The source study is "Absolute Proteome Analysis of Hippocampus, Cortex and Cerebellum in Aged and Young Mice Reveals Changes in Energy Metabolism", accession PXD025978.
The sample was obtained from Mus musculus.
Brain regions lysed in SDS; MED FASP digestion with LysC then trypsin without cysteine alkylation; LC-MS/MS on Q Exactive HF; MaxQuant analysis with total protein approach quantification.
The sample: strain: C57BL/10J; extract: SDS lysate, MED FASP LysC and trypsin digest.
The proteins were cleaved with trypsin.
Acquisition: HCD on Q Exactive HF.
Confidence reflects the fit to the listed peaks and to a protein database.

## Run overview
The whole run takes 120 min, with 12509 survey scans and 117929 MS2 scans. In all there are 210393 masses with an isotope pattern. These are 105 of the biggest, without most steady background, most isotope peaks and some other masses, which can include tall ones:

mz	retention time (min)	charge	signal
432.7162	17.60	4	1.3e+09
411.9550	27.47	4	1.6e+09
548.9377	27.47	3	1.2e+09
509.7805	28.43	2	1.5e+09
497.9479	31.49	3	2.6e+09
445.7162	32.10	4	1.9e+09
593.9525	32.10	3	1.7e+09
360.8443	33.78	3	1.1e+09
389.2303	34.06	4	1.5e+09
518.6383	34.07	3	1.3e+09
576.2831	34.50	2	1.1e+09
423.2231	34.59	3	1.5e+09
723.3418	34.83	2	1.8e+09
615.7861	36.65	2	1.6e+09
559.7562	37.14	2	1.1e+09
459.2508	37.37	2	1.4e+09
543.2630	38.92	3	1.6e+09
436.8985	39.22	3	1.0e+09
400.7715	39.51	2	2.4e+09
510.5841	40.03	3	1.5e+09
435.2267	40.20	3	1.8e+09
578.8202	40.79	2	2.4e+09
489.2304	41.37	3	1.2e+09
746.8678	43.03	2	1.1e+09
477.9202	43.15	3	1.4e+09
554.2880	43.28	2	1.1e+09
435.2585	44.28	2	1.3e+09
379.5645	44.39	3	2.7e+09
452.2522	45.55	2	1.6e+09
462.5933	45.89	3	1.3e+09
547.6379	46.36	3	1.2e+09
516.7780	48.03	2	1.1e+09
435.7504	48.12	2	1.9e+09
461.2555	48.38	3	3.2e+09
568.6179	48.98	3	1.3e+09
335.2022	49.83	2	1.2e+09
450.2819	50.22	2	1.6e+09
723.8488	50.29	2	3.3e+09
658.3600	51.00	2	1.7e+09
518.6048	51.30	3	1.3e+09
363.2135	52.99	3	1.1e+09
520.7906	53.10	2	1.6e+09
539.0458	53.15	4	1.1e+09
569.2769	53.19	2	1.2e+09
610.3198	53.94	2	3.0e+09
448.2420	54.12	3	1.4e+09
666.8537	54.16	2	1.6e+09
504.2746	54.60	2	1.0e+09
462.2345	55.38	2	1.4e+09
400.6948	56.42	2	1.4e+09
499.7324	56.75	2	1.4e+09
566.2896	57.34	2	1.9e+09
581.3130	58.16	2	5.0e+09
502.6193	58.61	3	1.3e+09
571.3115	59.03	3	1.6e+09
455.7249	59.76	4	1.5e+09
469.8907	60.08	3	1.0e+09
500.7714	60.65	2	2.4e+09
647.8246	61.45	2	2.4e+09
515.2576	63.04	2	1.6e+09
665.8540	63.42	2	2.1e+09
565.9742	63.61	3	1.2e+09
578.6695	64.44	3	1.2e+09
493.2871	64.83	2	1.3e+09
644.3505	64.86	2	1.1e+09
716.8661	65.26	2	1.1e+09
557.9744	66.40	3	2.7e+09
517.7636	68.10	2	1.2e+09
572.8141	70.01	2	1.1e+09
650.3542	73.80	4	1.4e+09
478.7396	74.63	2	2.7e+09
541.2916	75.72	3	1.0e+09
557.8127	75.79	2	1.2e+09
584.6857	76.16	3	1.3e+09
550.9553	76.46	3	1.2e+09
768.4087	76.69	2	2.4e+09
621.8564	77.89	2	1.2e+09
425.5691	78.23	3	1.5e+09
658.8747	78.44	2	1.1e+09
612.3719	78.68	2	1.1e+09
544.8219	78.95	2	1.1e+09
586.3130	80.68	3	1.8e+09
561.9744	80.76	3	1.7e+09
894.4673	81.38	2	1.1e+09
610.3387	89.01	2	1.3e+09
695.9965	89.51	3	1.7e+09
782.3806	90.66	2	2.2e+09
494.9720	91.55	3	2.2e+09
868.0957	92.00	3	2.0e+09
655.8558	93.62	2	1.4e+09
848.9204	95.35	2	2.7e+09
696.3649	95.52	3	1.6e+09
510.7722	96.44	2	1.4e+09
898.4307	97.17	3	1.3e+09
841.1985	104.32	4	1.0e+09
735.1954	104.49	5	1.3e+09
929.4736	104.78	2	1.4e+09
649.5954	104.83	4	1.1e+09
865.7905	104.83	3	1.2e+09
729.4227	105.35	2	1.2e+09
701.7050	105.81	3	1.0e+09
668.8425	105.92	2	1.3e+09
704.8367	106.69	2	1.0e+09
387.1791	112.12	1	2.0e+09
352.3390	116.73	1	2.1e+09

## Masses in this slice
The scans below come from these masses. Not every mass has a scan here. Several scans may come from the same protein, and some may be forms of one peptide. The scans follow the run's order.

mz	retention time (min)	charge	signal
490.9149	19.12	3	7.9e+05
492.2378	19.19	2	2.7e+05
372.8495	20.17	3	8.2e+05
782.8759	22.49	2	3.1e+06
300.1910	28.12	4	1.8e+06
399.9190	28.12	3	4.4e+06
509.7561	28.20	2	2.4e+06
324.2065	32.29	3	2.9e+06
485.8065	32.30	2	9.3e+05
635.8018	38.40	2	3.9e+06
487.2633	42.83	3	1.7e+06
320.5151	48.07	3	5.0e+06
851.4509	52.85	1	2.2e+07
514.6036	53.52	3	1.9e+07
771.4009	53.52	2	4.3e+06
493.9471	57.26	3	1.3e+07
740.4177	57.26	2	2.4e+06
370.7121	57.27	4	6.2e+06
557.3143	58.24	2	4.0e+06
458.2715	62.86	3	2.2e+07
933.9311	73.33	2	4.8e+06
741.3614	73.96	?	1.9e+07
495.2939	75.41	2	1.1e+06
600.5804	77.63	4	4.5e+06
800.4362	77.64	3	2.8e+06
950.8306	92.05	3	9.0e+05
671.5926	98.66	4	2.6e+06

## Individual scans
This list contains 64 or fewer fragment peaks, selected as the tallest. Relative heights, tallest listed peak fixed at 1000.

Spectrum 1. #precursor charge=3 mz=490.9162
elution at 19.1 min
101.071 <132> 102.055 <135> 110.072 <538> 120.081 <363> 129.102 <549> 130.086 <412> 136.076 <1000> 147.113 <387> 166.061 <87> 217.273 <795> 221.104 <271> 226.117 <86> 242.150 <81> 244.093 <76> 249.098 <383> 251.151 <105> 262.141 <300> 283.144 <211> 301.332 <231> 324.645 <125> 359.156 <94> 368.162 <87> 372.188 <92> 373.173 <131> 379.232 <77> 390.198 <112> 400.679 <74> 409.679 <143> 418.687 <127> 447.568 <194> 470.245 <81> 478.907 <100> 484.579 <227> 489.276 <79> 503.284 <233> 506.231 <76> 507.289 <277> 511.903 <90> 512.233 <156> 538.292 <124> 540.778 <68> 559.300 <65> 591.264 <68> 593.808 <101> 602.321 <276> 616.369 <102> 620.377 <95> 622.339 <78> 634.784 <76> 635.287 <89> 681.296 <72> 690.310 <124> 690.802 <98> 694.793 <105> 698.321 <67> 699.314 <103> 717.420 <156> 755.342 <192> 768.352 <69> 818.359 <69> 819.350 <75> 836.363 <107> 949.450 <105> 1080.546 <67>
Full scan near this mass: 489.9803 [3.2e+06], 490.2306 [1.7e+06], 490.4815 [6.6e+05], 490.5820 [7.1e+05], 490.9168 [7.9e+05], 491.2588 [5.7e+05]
Peak assignments: y1 +K (147.113), y2 +D (262.141), y3 +Q (390.198), y4 +L (503.284), y5 +L (616.369), y6 +T (717.420), y9++ +RDS (538.292), y10++ +Q (602.321), y11+++ +H (447.568), b9 (1080.546), b9++ (540.778), y1-H2O (129.102), y1-NH3 (130.086), y3-H2O (372.188), y3-NH3 (373.173), y10-NH3++ (593.808), b2-H2O (249.098), b5-H2O++ (324.645), b6-H2O++ (368.162), b7-H2O (836.363), b7-H2O++ (418.687), b8-H2O (949.450), a1 (102.055), precursor-H2O+++ (484.579), Imm-Q (101.071), Imm-H (110.072)
Best match: EHQRDSTLLQDK with an M+1 precursor
Confidence: 99%
Could also be: nothing close

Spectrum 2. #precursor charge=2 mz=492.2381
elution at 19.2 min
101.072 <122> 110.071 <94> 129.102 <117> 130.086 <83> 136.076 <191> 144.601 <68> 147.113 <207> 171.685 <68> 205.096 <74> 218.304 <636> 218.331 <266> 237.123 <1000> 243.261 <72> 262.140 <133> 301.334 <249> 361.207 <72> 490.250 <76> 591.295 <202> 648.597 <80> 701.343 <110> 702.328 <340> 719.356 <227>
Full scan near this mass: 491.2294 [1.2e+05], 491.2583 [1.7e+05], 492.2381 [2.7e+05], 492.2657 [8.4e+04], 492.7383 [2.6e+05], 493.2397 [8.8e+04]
Peak assignments: y1 +K (147.113), y2 +D (262.140), y3 +V (361.207), y4 +E (490.250), y5 +T (591.295), y6 +Q (719.356), y1-H2O (129.102), y1-NH3 (130.086), y6-H2O (701.343), y6-NH3 (702.328), a2 (237.123), Imm-Q (101.072), Imm-Y (136.076)
Best match: TYQTEVDK
Confidence: 99%
Could also be: nothing close

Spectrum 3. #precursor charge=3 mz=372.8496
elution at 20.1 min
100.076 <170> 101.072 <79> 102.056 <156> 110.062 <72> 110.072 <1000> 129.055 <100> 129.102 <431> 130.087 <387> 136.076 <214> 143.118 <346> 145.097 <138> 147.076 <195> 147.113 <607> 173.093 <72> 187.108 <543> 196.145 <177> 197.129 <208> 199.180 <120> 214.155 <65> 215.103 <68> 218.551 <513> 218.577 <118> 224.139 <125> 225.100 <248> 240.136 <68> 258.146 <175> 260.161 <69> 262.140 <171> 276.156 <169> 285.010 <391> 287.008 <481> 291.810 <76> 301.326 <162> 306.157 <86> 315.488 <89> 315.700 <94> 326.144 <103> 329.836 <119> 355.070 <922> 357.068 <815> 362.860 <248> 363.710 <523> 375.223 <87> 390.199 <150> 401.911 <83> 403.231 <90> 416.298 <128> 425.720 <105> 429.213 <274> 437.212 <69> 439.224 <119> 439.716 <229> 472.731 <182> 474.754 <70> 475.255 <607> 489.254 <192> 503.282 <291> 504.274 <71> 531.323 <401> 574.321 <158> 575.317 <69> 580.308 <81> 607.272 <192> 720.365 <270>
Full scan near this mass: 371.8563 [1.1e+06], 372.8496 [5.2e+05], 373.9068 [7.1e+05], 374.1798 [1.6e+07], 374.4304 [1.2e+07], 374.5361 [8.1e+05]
Peak assignments: y1 +K (147.113), y2 +E (276.156), y3 +V (375.223), y4 +E (504.274), y5 +C (607.272), y6 +I (720.365), y7++ +H (429.213), y8++ +S (472.731), y8+++ (315.488), b2 +AT (173.093), y1-H2O (129.102), y1-NH3 (130.087), y2-H2O (258.146), a2 (145.097), int TSH (326.144), Imm-E (102.056), Imm-H (110.072)
Best match: ATSHICEVEK
Confidence: 99%
Could also be: nothing close

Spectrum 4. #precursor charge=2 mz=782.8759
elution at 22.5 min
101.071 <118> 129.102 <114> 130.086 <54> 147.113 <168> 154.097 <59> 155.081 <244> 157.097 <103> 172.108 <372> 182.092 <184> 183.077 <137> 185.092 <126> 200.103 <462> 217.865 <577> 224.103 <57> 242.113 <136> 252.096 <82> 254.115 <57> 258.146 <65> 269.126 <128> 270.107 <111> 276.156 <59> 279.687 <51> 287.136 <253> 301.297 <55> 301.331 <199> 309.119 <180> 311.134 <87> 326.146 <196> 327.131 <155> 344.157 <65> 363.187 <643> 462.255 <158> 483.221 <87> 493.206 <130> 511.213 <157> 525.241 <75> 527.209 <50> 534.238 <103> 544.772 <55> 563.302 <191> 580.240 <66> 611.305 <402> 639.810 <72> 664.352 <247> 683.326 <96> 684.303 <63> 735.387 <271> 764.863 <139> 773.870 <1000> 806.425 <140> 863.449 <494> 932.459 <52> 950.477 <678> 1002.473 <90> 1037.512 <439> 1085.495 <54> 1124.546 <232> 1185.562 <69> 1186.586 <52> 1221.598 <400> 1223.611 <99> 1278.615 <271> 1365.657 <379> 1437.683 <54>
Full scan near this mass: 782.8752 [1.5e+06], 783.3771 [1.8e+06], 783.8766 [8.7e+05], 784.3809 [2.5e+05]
Peak assignments: y1 +K (147.113), y2 +E (276.156), y3 +S (363.187), y4 +V (462.255), y5 +T (563.302), y6 +T (664.352), y7 +A (735.387), y8 +A (806.425), y9 +G (863.449), y10 +S (950.477), y11 +S (1037.512), y12 +S (1124.546), y13 +P (1221.598), y13++ (611.305), y14 +G (1278.615), y14++ (639.810), y15 +S (1365.657), y15++ (683.326), b2 +QA (200.103), b3 +S (287.136), b4 +G (344.157), y1-H2O (129.102), y1-NH3 (130.086), y2-H2O (258.146), y10-H2O (932.459), b2-H2O (182.092), b2-NH3 (183.077), b3-H2O (269.126), b3-NH3 (270.107), b4-H2O (326.146), b4-NH3 (327.131), b6-NH3 (511.213), b8-H2O (684.303), b13-H2O (1085.495), a1 (101.071), a2 (172.108), precursor-H2O++ (773.870), int GP (155.081), int PS-CO (157.097), int PS (185.092), int SGP-H2O (224.103), int SGP (242.113)
Best match: QASGPSSSGAATTVSEK
Confidence: 99%
Could also be: nothing close

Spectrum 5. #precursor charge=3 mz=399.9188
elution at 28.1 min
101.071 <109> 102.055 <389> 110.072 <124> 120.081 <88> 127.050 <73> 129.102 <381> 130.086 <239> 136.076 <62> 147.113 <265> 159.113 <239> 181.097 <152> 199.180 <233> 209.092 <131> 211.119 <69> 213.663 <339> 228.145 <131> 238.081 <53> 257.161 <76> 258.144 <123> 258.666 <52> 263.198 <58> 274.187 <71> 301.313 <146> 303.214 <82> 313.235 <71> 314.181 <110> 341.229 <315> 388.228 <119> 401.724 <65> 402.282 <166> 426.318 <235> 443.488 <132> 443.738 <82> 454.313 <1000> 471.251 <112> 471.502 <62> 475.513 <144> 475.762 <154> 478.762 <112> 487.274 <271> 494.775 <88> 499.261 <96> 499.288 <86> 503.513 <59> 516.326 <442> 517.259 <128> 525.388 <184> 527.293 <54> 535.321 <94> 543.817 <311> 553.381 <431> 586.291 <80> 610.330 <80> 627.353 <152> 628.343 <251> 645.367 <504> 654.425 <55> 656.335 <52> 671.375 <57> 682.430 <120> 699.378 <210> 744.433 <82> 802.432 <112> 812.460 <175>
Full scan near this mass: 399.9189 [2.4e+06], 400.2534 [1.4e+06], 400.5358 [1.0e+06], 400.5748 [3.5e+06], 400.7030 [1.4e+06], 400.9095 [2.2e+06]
Peak assignments: y1 +K (147.113), y2 +R (303.214), y3 +V (402.282), y4 +N (516.326), y4++ (258.666), y5 +E (645.367), y6 +V (744.433), b2 +AR (228.145), b3 +L (341.229), b4 +L (454.313), b5 +V (553.381), b6 +E (682.430), y1-H2O (129.102), y1-NH3 (130.086), y5-H2O (627.353), y5-NH3 (628.343), y5-H2O++ (314.181), b2-NH3 (211.119), a3 (313.235), a4 (426.318), a5 (525.388), a6 (654.425), int ENVR (499.261), Imm-E (102.055)
Best match: ARLLVENVRK
Confidence: 99%
Could also be: nothing close

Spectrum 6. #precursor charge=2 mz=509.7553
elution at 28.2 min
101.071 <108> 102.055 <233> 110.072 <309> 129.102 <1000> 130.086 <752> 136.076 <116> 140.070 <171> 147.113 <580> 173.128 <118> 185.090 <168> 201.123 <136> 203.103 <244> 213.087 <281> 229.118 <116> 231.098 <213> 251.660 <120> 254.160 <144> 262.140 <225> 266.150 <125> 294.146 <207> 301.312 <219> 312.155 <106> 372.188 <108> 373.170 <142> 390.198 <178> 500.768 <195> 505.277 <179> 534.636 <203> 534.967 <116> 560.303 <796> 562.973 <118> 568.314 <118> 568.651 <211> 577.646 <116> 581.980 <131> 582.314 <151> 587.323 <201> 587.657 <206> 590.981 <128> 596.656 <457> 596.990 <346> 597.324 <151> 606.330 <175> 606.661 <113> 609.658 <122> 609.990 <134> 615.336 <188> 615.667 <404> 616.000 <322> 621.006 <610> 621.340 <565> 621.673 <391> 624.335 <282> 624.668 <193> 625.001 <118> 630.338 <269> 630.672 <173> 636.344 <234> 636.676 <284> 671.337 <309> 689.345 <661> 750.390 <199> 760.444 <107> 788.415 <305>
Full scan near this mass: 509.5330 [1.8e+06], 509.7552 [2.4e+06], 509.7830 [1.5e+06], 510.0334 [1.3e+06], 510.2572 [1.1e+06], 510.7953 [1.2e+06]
Peak assignments: y1 +K (147.113), y2 +D (262.140), y3 +Q (390.198), y5 +GL (560.303), y6 +E (689.345), y7 +V (788.415), b2 +ET (231.098), y1-H2O (129.102), y1-NH3 (130.086), y3-H2O (372.188), y3-NH3 (373.170), y6-H2O (671.337), b2-H2O (213.087), b3-H2O (312.155), a1 (102.055), a2 (203.103), Imm-Q (101.071)
Best match: ETVEGLQDK
Confidence: 99%
Could also be: nothing close

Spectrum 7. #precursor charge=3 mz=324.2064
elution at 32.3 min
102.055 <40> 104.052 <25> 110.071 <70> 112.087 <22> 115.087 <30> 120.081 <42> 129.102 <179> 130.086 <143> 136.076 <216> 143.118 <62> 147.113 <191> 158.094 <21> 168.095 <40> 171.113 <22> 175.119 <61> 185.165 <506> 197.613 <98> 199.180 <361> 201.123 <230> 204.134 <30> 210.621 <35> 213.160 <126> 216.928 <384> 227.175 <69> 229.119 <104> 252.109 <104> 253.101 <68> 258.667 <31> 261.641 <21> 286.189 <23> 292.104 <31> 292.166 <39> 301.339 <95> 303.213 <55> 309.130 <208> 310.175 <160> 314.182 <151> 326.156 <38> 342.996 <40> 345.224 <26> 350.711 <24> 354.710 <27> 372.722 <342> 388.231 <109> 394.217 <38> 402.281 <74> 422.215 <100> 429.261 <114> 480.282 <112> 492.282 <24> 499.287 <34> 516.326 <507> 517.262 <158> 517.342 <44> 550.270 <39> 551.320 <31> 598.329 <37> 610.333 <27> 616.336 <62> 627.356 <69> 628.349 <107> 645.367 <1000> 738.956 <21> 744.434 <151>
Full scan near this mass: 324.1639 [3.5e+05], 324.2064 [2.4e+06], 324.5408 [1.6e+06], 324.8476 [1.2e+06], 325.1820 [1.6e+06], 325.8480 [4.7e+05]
Compared with scan 5, the neutral mass is about 227.14 Da lighter. Recurring here: scan 5's y1, y2, y3, y4, y4++, y5 and y6. Shifted by that mass: scan 5's b4 to 227.175 (b2 here).
Peak assignments: y1 +K (147.113), y2 +R (303.213), y3 +V (402.281), y4 +N (516.326), y4++ (258.667), y5 +E (645.367), y6 +V (744.434), y6++ (372.722), y7++ +L (429.261), b2 +LL (227.175), y1-H2O (129.102), y1-NH3 (130.086), y2-NH3 (286.189), y5-H2O (627.356), y5-H2O++ (314.182), b5-H2O (551.320), a2 (199.180), int LV-CO (185.165), int VE-CO (201.123), int LV (213.160), int VE (229.119), Imm-E (102.055), Imm-R-NH3 (112.087)
Best match: LLVENVRK
Confidence: 99%
Could also be: nothing close
Probable co-eluting peptide: NHGIAGLYK [z=3] - b2 (252.109), b3 (309.130), y2 (310.175), b4 (422.215), y4 (480.282), b6 (550.270)

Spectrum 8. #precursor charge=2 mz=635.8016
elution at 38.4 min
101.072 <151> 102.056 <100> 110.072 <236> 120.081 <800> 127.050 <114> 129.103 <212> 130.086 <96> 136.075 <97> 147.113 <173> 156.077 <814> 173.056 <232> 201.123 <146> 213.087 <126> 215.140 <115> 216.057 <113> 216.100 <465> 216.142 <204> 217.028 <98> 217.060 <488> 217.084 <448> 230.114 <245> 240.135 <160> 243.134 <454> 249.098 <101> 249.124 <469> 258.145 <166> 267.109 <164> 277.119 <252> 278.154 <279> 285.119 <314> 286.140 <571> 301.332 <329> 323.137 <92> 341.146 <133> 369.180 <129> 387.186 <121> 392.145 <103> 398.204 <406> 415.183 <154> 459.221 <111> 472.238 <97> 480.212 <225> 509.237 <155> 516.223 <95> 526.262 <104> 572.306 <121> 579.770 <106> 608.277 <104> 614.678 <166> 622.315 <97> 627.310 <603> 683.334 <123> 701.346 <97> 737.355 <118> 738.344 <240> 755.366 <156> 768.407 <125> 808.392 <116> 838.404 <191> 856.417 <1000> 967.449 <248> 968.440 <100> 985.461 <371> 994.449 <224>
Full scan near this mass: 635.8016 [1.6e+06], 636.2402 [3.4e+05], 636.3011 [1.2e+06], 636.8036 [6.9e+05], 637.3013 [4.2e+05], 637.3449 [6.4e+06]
Peak assignments: y1 +H (156.077), y2 +E (285.119), y3 +L (398.204), y4 +Q (526.262), y5 +T (627.310), y6 +Q (755.366), y7 +T (856.417), y8 +E (985.461), b2 +GD (173.056), b3 +L (286.140), b4 +E (415.183), y2-H2O (267.109), y4-NH3 (509.237), y6-H2O (737.355), y6-NH3 (738.344), y6-H2O++ (369.180), y7-H2O (838.404), y8-H2O (967.449), y8-NH3 (968.440), a3 (258.145), a4 (387.186), int LE-CO (215.140), int TQ (230.114), int LE (243.134), int TQTQ (459.221), int LETQ (472.238), Imm-Q (101.072), Imm-E (102.056), Imm-H (110.072)
Best match: GDLETQTQLEH
Confidence: 99%
Could also be: nothing close

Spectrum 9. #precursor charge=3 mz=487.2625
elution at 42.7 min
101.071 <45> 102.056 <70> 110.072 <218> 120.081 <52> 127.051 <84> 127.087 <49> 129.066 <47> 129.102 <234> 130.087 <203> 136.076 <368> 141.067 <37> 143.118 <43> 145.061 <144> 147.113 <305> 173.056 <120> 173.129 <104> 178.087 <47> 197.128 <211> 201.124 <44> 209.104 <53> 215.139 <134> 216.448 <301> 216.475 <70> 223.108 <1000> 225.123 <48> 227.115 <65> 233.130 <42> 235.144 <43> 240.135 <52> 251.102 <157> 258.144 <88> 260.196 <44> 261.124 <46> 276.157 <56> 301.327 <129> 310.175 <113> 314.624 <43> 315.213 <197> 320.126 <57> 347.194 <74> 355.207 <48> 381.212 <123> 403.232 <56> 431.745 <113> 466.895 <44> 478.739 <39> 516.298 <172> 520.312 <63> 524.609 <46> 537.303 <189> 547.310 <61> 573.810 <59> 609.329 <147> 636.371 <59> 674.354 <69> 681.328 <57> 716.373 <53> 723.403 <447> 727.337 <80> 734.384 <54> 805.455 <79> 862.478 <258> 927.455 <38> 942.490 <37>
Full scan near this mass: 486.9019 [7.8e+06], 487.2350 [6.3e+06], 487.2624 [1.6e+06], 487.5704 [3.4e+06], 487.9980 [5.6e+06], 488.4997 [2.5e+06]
Peak assignments: y1 +K (147.113), y2 +E (276.157), y3 +A (347.194), y5 +TV (547.310), y9++ (516.298), y10++ +D (573.810), y11++ +A (609.329), y1-H2O (129.102), y1-NH3 (130.087), y2-H2O (258.144), b2-H2O (225.123), b6-H2O (681.328), a1 (102.056), a2 (215.139)
Best match: ELADNRLTTVAEK
Confidence: 99%
Could also be: nothing close

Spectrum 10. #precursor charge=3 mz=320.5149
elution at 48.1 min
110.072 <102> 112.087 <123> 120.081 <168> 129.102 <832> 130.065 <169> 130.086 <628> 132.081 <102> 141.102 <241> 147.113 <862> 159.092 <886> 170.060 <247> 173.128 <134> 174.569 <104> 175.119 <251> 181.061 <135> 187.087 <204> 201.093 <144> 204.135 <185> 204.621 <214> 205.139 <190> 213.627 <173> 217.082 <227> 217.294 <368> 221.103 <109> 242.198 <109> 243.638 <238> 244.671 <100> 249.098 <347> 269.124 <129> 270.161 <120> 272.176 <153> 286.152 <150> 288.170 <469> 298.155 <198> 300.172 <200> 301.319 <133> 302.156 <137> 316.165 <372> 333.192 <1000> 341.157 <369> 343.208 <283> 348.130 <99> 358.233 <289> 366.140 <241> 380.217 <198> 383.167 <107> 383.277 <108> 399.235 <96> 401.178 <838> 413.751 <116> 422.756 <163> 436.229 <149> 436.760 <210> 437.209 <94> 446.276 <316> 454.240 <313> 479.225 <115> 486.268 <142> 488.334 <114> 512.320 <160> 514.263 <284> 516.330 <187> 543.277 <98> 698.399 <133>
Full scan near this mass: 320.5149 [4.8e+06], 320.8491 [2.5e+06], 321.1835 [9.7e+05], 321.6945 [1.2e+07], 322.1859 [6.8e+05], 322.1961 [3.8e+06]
Peak assignments: y1 +K (147.113), y2 +W (333.192), y3 +L (446.276), y5++ +RI (358.233), y6++ +E (422.756), b3 +DER (401.178), b3++ (201.093), b4 +I (514.263), y1-H2O (129.102), y1-NH3 (130.086), y2-NH3 (316.165), y6-H2O++ (413.751), b3-H2O (383.167), a2 (217.082), a4 (486.268), int RIL (383.277), int ERI (399.235), int ERIL (512.320), Imm-R-NH3 (112.087), Imm-W (159.092)
Best match: DERILWK
Confidence: 99%
Could also be: nothing close

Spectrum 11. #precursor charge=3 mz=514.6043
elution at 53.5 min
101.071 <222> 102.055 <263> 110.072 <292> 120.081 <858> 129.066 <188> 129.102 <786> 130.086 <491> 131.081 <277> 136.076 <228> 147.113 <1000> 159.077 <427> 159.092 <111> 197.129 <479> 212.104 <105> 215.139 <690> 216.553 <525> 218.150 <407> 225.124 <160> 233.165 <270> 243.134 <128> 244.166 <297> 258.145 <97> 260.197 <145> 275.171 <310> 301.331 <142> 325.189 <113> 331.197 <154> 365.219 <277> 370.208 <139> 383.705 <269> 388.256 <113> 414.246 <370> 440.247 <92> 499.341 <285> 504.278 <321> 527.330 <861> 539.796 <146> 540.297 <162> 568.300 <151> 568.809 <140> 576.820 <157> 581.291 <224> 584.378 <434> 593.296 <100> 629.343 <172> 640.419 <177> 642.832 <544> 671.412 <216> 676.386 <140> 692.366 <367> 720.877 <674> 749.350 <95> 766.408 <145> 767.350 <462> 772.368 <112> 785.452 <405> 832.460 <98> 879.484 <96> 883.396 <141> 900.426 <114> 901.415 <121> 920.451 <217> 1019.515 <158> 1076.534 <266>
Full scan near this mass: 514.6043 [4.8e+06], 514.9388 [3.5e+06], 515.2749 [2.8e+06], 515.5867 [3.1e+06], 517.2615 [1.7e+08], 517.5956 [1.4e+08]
Peak assignments: y1 +K (147.113), y2 +A (218.150), y3 +F (365.219), y5 +TD (581.291), y7 +GE (767.350), y10++ +RYV (593.296), y11++ +V (642.832), y12++ +V (692.366), y13++ +G (720.877), b2 +TG (159.077), b3 +V (258.145), b6 +VRY (676.386), b8 +VG (832.460), y1-H2O (129.102), y1-NH3 (130.086), y7-H2O (749.350), a2 (131.081), Imm-E (102.055), Imm-F (120.081), Imm-Y (136.076)
Best match: TGVVRYVGETDFAK
Confidence: 99%
Could also be: nothing close

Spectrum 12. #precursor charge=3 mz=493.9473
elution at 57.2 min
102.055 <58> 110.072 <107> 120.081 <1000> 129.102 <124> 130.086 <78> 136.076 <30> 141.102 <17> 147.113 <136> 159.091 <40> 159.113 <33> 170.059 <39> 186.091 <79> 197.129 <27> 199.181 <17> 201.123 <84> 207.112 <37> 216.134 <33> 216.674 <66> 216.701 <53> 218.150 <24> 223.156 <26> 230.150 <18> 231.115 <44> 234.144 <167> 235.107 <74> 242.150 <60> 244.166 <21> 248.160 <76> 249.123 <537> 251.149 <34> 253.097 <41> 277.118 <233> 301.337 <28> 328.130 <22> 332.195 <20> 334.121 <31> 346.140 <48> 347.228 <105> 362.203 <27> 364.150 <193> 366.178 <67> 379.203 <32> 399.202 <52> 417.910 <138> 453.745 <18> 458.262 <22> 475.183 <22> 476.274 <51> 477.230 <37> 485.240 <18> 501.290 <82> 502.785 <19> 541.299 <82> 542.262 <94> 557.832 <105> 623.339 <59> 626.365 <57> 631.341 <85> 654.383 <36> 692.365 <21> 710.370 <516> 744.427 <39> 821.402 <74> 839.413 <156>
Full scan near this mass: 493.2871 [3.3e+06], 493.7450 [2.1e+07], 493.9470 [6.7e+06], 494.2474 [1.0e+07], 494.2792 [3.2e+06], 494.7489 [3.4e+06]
Peak assignments: y1 +K (147.113), y2 +T (248.160), y4 +GG (362.203), y10++ (501.290), y11++ +L (557.832), y12++ +H (626.365), y12+++ (417.910), b3 +DLH (366.178), b8++ (453.745), y1-H2O (129.102), y1-NH3 (130.086), y2-H2O (230.150), a2 (201.123), Imm-H (110.072)
Best match: DLHLGDRVLVGGTK
Confidence: 90%
Could also be: nothing close
Probable co-eluting peptide: FESFEISK [z=2] - y2 (234.144), b2 (277.118), y3 (347.228), b3 (364.150), y4 (476.274), y5 (623.339), y6 (710.370), y7 (839.413)

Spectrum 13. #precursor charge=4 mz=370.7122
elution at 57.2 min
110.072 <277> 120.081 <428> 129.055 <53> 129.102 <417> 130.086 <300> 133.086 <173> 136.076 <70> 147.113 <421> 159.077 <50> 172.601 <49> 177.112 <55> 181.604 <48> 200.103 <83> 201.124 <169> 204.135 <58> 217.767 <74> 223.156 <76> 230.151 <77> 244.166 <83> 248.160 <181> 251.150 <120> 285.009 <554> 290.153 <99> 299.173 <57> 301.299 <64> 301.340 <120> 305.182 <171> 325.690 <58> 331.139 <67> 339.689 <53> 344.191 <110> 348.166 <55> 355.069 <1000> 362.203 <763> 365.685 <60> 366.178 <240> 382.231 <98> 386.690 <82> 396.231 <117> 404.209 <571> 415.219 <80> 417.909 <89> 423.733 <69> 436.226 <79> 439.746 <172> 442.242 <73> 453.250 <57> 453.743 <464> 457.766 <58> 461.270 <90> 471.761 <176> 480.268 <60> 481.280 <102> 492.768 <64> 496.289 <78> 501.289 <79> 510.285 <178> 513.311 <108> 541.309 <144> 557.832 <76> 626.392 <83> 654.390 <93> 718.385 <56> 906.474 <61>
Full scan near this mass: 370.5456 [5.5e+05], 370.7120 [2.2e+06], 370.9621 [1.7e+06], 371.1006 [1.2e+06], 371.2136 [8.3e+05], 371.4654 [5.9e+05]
The same neutral mass as scan 12, in a different charge state and at about the same time. Shared peaks include scan 12's b3, b8++, y1, y2, y4, y10++, y11++ and y12+++.
Peak assignments: y1 +K (147.113), y2 +T (248.160), y3 +G (305.182), y4 +G (362.203), y4++ (181.604), y5 +V (461.270), y10++ (501.289), y11++ +L (557.832), y12+++ +H (417.909), b3 +DLH (366.178), b7++ (404.209), b8 +V (906.474), b8++ (453.743), b9++ +L (510.285), y1-H2O (129.102), y1-NH3 (130.086), y2-H2O (230.151), y4-H2O (344.191), y4-H2O++ (172.601), b3-H2O (348.166), a2 (201.124), int GT (159.077), int LH-CO (223.156), int LH (251.150), int LGDR (442.242), Imm-H (110.072)
Best match: DLHLGDRVLVGGTK
Confidence: 99%
Could also be: nothing close

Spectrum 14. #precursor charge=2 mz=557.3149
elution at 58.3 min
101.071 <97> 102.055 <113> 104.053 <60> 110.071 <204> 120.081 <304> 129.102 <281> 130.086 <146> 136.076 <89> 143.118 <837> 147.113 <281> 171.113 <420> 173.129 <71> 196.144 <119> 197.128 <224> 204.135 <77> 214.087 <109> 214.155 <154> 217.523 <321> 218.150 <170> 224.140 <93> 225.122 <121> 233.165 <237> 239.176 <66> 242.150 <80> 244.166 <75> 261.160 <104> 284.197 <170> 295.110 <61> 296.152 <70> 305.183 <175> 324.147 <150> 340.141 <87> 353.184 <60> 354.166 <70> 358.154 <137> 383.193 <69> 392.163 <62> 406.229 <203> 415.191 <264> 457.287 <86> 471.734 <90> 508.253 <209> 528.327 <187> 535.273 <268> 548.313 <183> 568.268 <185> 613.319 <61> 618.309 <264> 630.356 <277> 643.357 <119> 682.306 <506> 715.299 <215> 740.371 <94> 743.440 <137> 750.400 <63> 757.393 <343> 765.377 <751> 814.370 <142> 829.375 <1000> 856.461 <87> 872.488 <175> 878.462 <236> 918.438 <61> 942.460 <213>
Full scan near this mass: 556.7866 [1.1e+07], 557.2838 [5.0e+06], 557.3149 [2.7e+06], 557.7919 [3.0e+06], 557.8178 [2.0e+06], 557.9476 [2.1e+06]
Peak assignments: y1 +K (147.113), y2 +A (218.150), y6 (630.356), y7 +L (743.440), y8 +E (872.488), b2 +QL (242.150), y1-H2O (129.102), y1-NH3 (130.086), b2-H2O (224.140), b2-NH3 (225.122), b3-H2O (353.184), b3-NH3 (354.166), a1 (101.071), a2 (214.155), precursor-H2O++ (548.313), Imm-E (102.055)
Best match: QLELGNLQAK
Confidence: 99%
Could also be: nothing close

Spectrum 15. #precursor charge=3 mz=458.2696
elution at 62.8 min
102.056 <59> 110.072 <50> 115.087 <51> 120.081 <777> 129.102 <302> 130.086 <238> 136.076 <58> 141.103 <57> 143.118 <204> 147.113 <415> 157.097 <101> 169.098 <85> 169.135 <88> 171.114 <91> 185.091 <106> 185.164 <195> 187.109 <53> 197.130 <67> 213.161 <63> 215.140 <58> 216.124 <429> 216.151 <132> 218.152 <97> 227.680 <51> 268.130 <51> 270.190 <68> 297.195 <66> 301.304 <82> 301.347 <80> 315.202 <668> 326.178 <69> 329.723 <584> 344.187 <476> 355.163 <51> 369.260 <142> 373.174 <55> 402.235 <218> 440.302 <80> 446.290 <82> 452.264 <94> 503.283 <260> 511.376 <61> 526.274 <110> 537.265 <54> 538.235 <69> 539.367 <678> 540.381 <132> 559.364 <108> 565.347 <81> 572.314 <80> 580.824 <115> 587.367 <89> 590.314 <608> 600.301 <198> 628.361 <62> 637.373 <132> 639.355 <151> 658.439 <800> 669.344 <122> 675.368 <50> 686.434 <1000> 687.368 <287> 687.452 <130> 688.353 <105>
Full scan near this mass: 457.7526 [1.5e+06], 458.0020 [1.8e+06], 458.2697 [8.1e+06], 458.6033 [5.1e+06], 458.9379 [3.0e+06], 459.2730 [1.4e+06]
Peak assignments: y1 +K (147.113), y2 +A (218.152), y3 +P (315.202), y4 +S (402.235), y5 +T (503.283), y6 +S (590.314), y7 +P (687.368), y7++ (344.187), y11++ (580.824), y12++ +I (637.373), b2 +VI (213.161), b3 +R (369.260), b5 +IG (539.367), b5++ (270.190), b6 +F (686.434), y1-H2O (129.102), y1-NH3 (130.086), y12-H2O++ (628.361), a2 (185.164), a6 (658.439), precursor-H2O+++ (452.264), int PA-CO (141.103), int IG-CO (143.118), int PS-CO (157.097), int PA (169.098), int IG (171.114), int PS (185.091), int PSTS (373.174), int IRIG (440.302), Imm-F (120.081)
Best match: VIRIGFPSTSPAK
Confidence: 99%
Could also be: nothing close

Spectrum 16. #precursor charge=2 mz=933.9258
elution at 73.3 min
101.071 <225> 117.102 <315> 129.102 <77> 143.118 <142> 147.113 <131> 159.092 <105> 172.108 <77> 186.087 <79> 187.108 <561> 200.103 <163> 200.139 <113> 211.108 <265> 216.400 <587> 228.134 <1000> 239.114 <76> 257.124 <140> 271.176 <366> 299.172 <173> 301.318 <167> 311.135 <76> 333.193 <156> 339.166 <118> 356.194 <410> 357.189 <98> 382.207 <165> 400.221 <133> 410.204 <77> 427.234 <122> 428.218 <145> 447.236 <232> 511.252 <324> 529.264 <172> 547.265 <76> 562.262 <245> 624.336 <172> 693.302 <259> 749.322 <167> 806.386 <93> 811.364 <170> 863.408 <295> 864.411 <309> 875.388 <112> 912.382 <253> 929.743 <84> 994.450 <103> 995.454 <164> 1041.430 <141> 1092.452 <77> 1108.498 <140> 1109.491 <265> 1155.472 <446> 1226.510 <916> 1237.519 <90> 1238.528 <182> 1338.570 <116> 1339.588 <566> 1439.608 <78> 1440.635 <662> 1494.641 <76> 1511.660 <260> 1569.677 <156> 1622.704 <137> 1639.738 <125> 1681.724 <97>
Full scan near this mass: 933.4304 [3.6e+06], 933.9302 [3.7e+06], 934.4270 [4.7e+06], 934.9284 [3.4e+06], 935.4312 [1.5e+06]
Peak assignments: y1 +K (147.113), y2 +W (333.193), y3 +N (447.236), y4 +D (562.262), y5 +M (693.302), y6 +L (806.386), y7 +G (863.408), y8 +M (994.450), y9 +N(deam) (1109.491), y10 +E (1238.528), y11 +T (1339.588), y12 +T (1440.635), y13 +A (1511.660), y14 +Q (1639.738), b2 +VQ (228.134), b3 +Q (356.194), b4 +A (427.234), y1-H2O (129.102), y9-NH3 (1092.452), y13-NH3 (1494.641), y14-NH3 (1622.704), y14-H2O++ (811.364), y15-H2O++ (875.388), b2-NH3 (211.108), b3-NH3 (339.166), b4-NH3 (410.204), b5-NH3 (511.252), a2 (200.139), int QA-CO (172.108), int QA (200.103), int QQ (257.124), Imm-Q (101.071), Imm-W (159.092), y7 iso1 (864.411)
Best match: VQQATTEN(deam)MGLMDNWK
Confidence: 90%
Could also be: nothing close

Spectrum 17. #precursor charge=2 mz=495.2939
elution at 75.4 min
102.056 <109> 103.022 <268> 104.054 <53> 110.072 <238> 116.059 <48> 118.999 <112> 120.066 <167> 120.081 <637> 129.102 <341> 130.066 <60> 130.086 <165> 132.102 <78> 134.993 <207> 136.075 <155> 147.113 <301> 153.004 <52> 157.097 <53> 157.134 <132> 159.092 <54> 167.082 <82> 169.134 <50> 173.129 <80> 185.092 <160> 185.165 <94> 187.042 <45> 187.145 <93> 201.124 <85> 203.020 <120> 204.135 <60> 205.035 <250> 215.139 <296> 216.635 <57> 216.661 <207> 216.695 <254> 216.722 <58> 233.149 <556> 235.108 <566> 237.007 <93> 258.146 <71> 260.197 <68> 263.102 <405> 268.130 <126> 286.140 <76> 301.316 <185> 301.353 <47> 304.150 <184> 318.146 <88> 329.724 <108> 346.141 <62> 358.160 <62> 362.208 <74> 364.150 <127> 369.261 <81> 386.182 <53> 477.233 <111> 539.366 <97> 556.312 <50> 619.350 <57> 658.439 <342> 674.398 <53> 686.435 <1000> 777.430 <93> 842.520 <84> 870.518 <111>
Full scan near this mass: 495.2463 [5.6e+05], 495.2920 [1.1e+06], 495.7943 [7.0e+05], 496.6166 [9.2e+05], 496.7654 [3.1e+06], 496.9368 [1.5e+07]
Against scan 15, this peptide measures about 383.21 Da lighter. Recurring here: scan 15's b3, b5 and b6. Moved by the same mass: that scan's y5 to 120.066 (y1 here), y7 to 304.150 (y3 here).
Peak assignments: y1 +T (120.066), y3 +PS (304.150), y7 (777.430), b3 +VIR (369.261), b5 +IG (539.366), b6 +F (686.435), b8 +PS (870.518), y1-H2O (102.056), y3-H2O (286.140), a2 (185.165), a6 (658.439), a8 (842.520), Imm-F (120.081)
Best match: VIRIGFPST
Confidence: 98%
Could also be: nothing close

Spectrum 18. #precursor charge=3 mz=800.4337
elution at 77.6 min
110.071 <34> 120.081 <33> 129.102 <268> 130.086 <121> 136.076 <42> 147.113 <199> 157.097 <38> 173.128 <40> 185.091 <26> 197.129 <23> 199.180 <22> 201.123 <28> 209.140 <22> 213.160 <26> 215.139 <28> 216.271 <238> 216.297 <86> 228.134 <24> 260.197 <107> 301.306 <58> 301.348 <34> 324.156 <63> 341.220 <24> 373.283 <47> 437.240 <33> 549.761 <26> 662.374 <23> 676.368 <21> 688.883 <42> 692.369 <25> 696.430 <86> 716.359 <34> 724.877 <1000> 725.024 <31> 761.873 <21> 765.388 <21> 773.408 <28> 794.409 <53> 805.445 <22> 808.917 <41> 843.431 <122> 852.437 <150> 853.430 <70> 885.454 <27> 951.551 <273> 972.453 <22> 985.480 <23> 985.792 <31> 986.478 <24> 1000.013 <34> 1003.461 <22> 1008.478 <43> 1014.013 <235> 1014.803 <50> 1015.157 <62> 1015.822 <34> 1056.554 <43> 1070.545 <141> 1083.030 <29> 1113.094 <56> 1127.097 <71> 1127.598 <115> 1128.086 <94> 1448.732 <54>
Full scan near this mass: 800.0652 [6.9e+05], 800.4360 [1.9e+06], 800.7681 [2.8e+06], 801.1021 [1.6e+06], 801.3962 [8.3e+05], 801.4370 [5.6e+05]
Peak assignments: y1 +K (147.113), y2 +L (260.197), y3 +L (373.283), y6 +PPE (696.430), y9 +PAS (951.551), b2 +SL (201.123), b12++ (724.877), b13++ +P (773.408), b14++ +A (808.917), b15++ +S (852.437), b18++ +PPE (1014.013), b19++ +L (1070.545), b20++ +L (1127.097), y1-H2O (129.102), y1-NH3 (130.086), b12-NH3++ (716.359), b15-H2O++ (843.431), a2 (173.128), int SP-CO (157.097), int SP (185.091), int PPE (324.156), int PPEL (437.240), Imm-Y (136.076), b20++ iso1 (1127.598)
Best match: SLSEQRRYSLIDPASPPELLK
Confidence: 90%
Could also be: nothing close

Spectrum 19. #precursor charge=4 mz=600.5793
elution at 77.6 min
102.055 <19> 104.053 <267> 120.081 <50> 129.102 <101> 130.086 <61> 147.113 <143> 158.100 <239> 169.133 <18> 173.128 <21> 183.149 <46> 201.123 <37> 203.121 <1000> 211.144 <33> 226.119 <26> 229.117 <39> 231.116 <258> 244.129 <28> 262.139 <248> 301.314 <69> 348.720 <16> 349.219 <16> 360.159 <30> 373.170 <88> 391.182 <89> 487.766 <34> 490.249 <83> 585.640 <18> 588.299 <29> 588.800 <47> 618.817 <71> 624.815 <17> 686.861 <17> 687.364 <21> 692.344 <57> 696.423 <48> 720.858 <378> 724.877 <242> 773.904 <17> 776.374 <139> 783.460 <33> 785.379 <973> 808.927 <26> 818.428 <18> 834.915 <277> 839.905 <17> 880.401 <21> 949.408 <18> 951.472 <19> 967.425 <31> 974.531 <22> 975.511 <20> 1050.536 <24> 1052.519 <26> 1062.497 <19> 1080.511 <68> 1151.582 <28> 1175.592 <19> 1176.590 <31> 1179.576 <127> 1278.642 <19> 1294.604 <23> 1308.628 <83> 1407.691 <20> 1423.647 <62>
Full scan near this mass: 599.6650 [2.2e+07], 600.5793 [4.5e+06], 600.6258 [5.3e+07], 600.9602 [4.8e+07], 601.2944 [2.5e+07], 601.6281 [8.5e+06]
The same neutral mass as scan 18, at another charge and at about the same time. Shared peaks include scan 18's b2, b12++, b14++, y1 and y6.
Peak assignments: y1 +K (147.113), y6 (696.423), y6++ (348.720), y7 +S (783.460), b2 +SL (201.123), b12++ (724.877), b14++ +PA (808.927), y1-H2O (129.102), y1-NH3 (130.086), a2 (173.128), Imm-E (102.055)
Best match: SLSEQRRYSLIDPASPPELLK
Confidence: 90%
Could also be: nothing close
Probable co-eluting peptide: MVEGFFDRGASIVEDK [z=3] - b2 (231.116), y2 (262.139), b3 (360.159), y3 (391.182), y4 (490.249), y8 (818.428), y9 (974.531)

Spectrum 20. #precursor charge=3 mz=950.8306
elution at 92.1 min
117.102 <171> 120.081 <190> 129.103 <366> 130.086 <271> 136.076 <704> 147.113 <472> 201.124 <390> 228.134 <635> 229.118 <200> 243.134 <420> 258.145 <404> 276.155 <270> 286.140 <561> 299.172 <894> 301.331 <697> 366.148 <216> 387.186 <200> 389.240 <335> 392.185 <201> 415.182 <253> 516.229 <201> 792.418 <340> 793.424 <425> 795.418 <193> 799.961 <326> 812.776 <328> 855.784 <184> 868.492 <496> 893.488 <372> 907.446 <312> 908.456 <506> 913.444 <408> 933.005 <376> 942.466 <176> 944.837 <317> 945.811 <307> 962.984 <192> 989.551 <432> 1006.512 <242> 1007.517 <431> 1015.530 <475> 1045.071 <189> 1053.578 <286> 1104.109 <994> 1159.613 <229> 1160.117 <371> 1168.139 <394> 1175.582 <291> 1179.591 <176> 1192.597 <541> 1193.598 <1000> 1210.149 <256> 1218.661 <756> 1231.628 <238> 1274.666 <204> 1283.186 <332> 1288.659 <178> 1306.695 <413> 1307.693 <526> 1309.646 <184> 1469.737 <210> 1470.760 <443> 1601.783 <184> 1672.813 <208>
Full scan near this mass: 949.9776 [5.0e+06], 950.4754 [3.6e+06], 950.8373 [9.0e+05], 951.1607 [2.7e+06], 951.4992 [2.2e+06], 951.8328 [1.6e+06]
Peak assignments: y1 +K (147.113), y2 +E (276.155), y3 +L (389.240), y14++ (799.961), y15++ +H (868.492), y16++ +E (933.005), y17++ +L (989.551), y18++ +Q (1053.578), y19++ +T (1104.109), y20++ +Q (1168.139), y21++ +T (1218.661), y22++ +E (1283.186), y22+++ (855.784), y23+++ +L (893.488), b3 +GDL (286.140), b4 +E (415.182), b5 +T (516.229), b22++ (1231.628), y1-H2O (129.103), y1-NH3 (130.086), y18-NH3++ (1045.071), y20-NH3++ (1159.613), y21-NH3++ (1210.149), y22-NH3++ (1274.666), a3 (258.145), a4 (387.186), precursor-H2O+++ (944.837), y20-NH3++ iso1 (1160.117)
Best match: GDLETQTQLEHARIGELEQSLLLEK
Confidence: 99%
Could also be: nothing close

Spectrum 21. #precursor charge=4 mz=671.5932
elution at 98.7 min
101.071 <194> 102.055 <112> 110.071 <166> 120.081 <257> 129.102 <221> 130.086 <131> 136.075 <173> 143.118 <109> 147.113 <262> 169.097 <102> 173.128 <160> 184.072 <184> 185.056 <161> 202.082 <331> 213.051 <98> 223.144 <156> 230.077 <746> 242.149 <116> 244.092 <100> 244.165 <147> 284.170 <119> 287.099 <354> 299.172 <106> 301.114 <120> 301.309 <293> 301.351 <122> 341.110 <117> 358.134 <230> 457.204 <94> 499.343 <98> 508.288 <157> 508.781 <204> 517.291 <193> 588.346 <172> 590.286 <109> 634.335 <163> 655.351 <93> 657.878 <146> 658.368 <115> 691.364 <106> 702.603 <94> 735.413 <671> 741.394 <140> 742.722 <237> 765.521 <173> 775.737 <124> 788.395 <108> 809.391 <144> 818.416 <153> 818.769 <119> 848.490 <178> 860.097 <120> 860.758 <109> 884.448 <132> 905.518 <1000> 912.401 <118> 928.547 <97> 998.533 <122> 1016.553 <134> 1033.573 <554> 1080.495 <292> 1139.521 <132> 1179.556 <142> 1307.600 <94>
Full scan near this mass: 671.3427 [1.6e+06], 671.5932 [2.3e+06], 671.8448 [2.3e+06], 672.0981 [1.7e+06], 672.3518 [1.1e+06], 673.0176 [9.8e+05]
Peak assignments: y1 +K (147.113), y5 (588.346), y6 +F (735.413), y7 +I (848.490), y8 +G (905.518), y9 +Q (1033.573), y9++ (517.291), y12++ +PAL (657.878), y20+++ (742.722), y21+++ +V (775.737), y23+++ +GA (818.416), b2 +ND (230.077), b3 +G (287.099), b4 +A (358.134), b5 +V (457.204), y1-H2O (129.102), y1-NH3 (130.086), y9-NH3 (1016.553), y9-H2O++ (508.288), y9-NH3++ (508.781), b2-NH3 (213.051), b4-NH3 (341.110), b9-NH3 (809.391), a2 (202.082), int PA (169.097), int LQ (242.149), int DGA (244.092), int LQG (299.172), Imm-Q (101.071), Imm-E (102.055), Imm-F (120.081), Imm-Y (136.075)
Best match: NDGAVGGVRYFECPALQGIFTRPSK with an M+1 precursor
Confidence: 90%
Could also be: nothing close

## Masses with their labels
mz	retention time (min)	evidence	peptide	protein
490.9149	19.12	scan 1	EHQRDSTLLQDK with an M+1 precursor	Clip2
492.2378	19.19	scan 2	TYQTEVDK	Clip2
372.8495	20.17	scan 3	ATSHICEVEK	Clip2
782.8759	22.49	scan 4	QASGPSSSGAATTVSEK	Clip2
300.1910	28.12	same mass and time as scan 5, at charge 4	ARLLVENVRK	Clip2
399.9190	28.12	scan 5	ARLLVENVRK	Clip2
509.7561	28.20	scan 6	ETVEGLQDK	Clip2
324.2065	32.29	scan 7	LLVENVRK	Clip2
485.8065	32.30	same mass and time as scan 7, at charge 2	LLVENVRK	Clip2
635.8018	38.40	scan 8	GDLETQTQLEH	Clip2
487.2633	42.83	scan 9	ELADNRLTTVAEK	Clip2
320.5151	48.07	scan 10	DERILWK	Ssr3
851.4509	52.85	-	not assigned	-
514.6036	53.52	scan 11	TGVVRYVGETDFAK	Clip2
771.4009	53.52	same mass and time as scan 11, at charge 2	TGVVRYVGETDFAK	Clip2
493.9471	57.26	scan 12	DLHLGDRVLVGGTK	Clip2
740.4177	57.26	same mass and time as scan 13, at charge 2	DLHLGDRVLVGGTK	Clip2
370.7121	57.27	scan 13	DLHLGDRVLVGGTK	Clip2
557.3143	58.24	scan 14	QLELGNLQAK	Clip2
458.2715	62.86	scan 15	VIRIGFPSTSPAK	Clip2
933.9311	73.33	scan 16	VQQATTEN(deam)MGLMDNWK	Clip2
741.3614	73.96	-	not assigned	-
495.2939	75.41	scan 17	VIRIGFPST	Clip2
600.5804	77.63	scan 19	SLSEQRRYSLIDPASPPELLK	Clip2
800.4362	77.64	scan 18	SLSEQRRYSLIDPASPPELLK	Clip2
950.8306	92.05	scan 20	GDLETQTQLEHARIGELEQSLLLEK	Clip2
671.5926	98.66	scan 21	NDGAVGGVRYFECPALQGIFTRPSK with an M+1 precursor	Clip2

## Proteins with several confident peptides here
- Scans 1, 2, 3, 4, 5, 6, 7, 8, 9, 11, 12, 13, 14, 15, 16, 17, 18, 19, 20 and 21: 18 peptides of CAP-Gly domain-containing linker protein 2 (Clip2, Q9Z0H8). These scans cover residues 48-64, 121-145, 219-246, 286-298, 386-395, 418-427, 458-482, 491-503, 556-567, 574-581, 600-615, 662-671, 824-832 and 966-986 of its 1047 residues.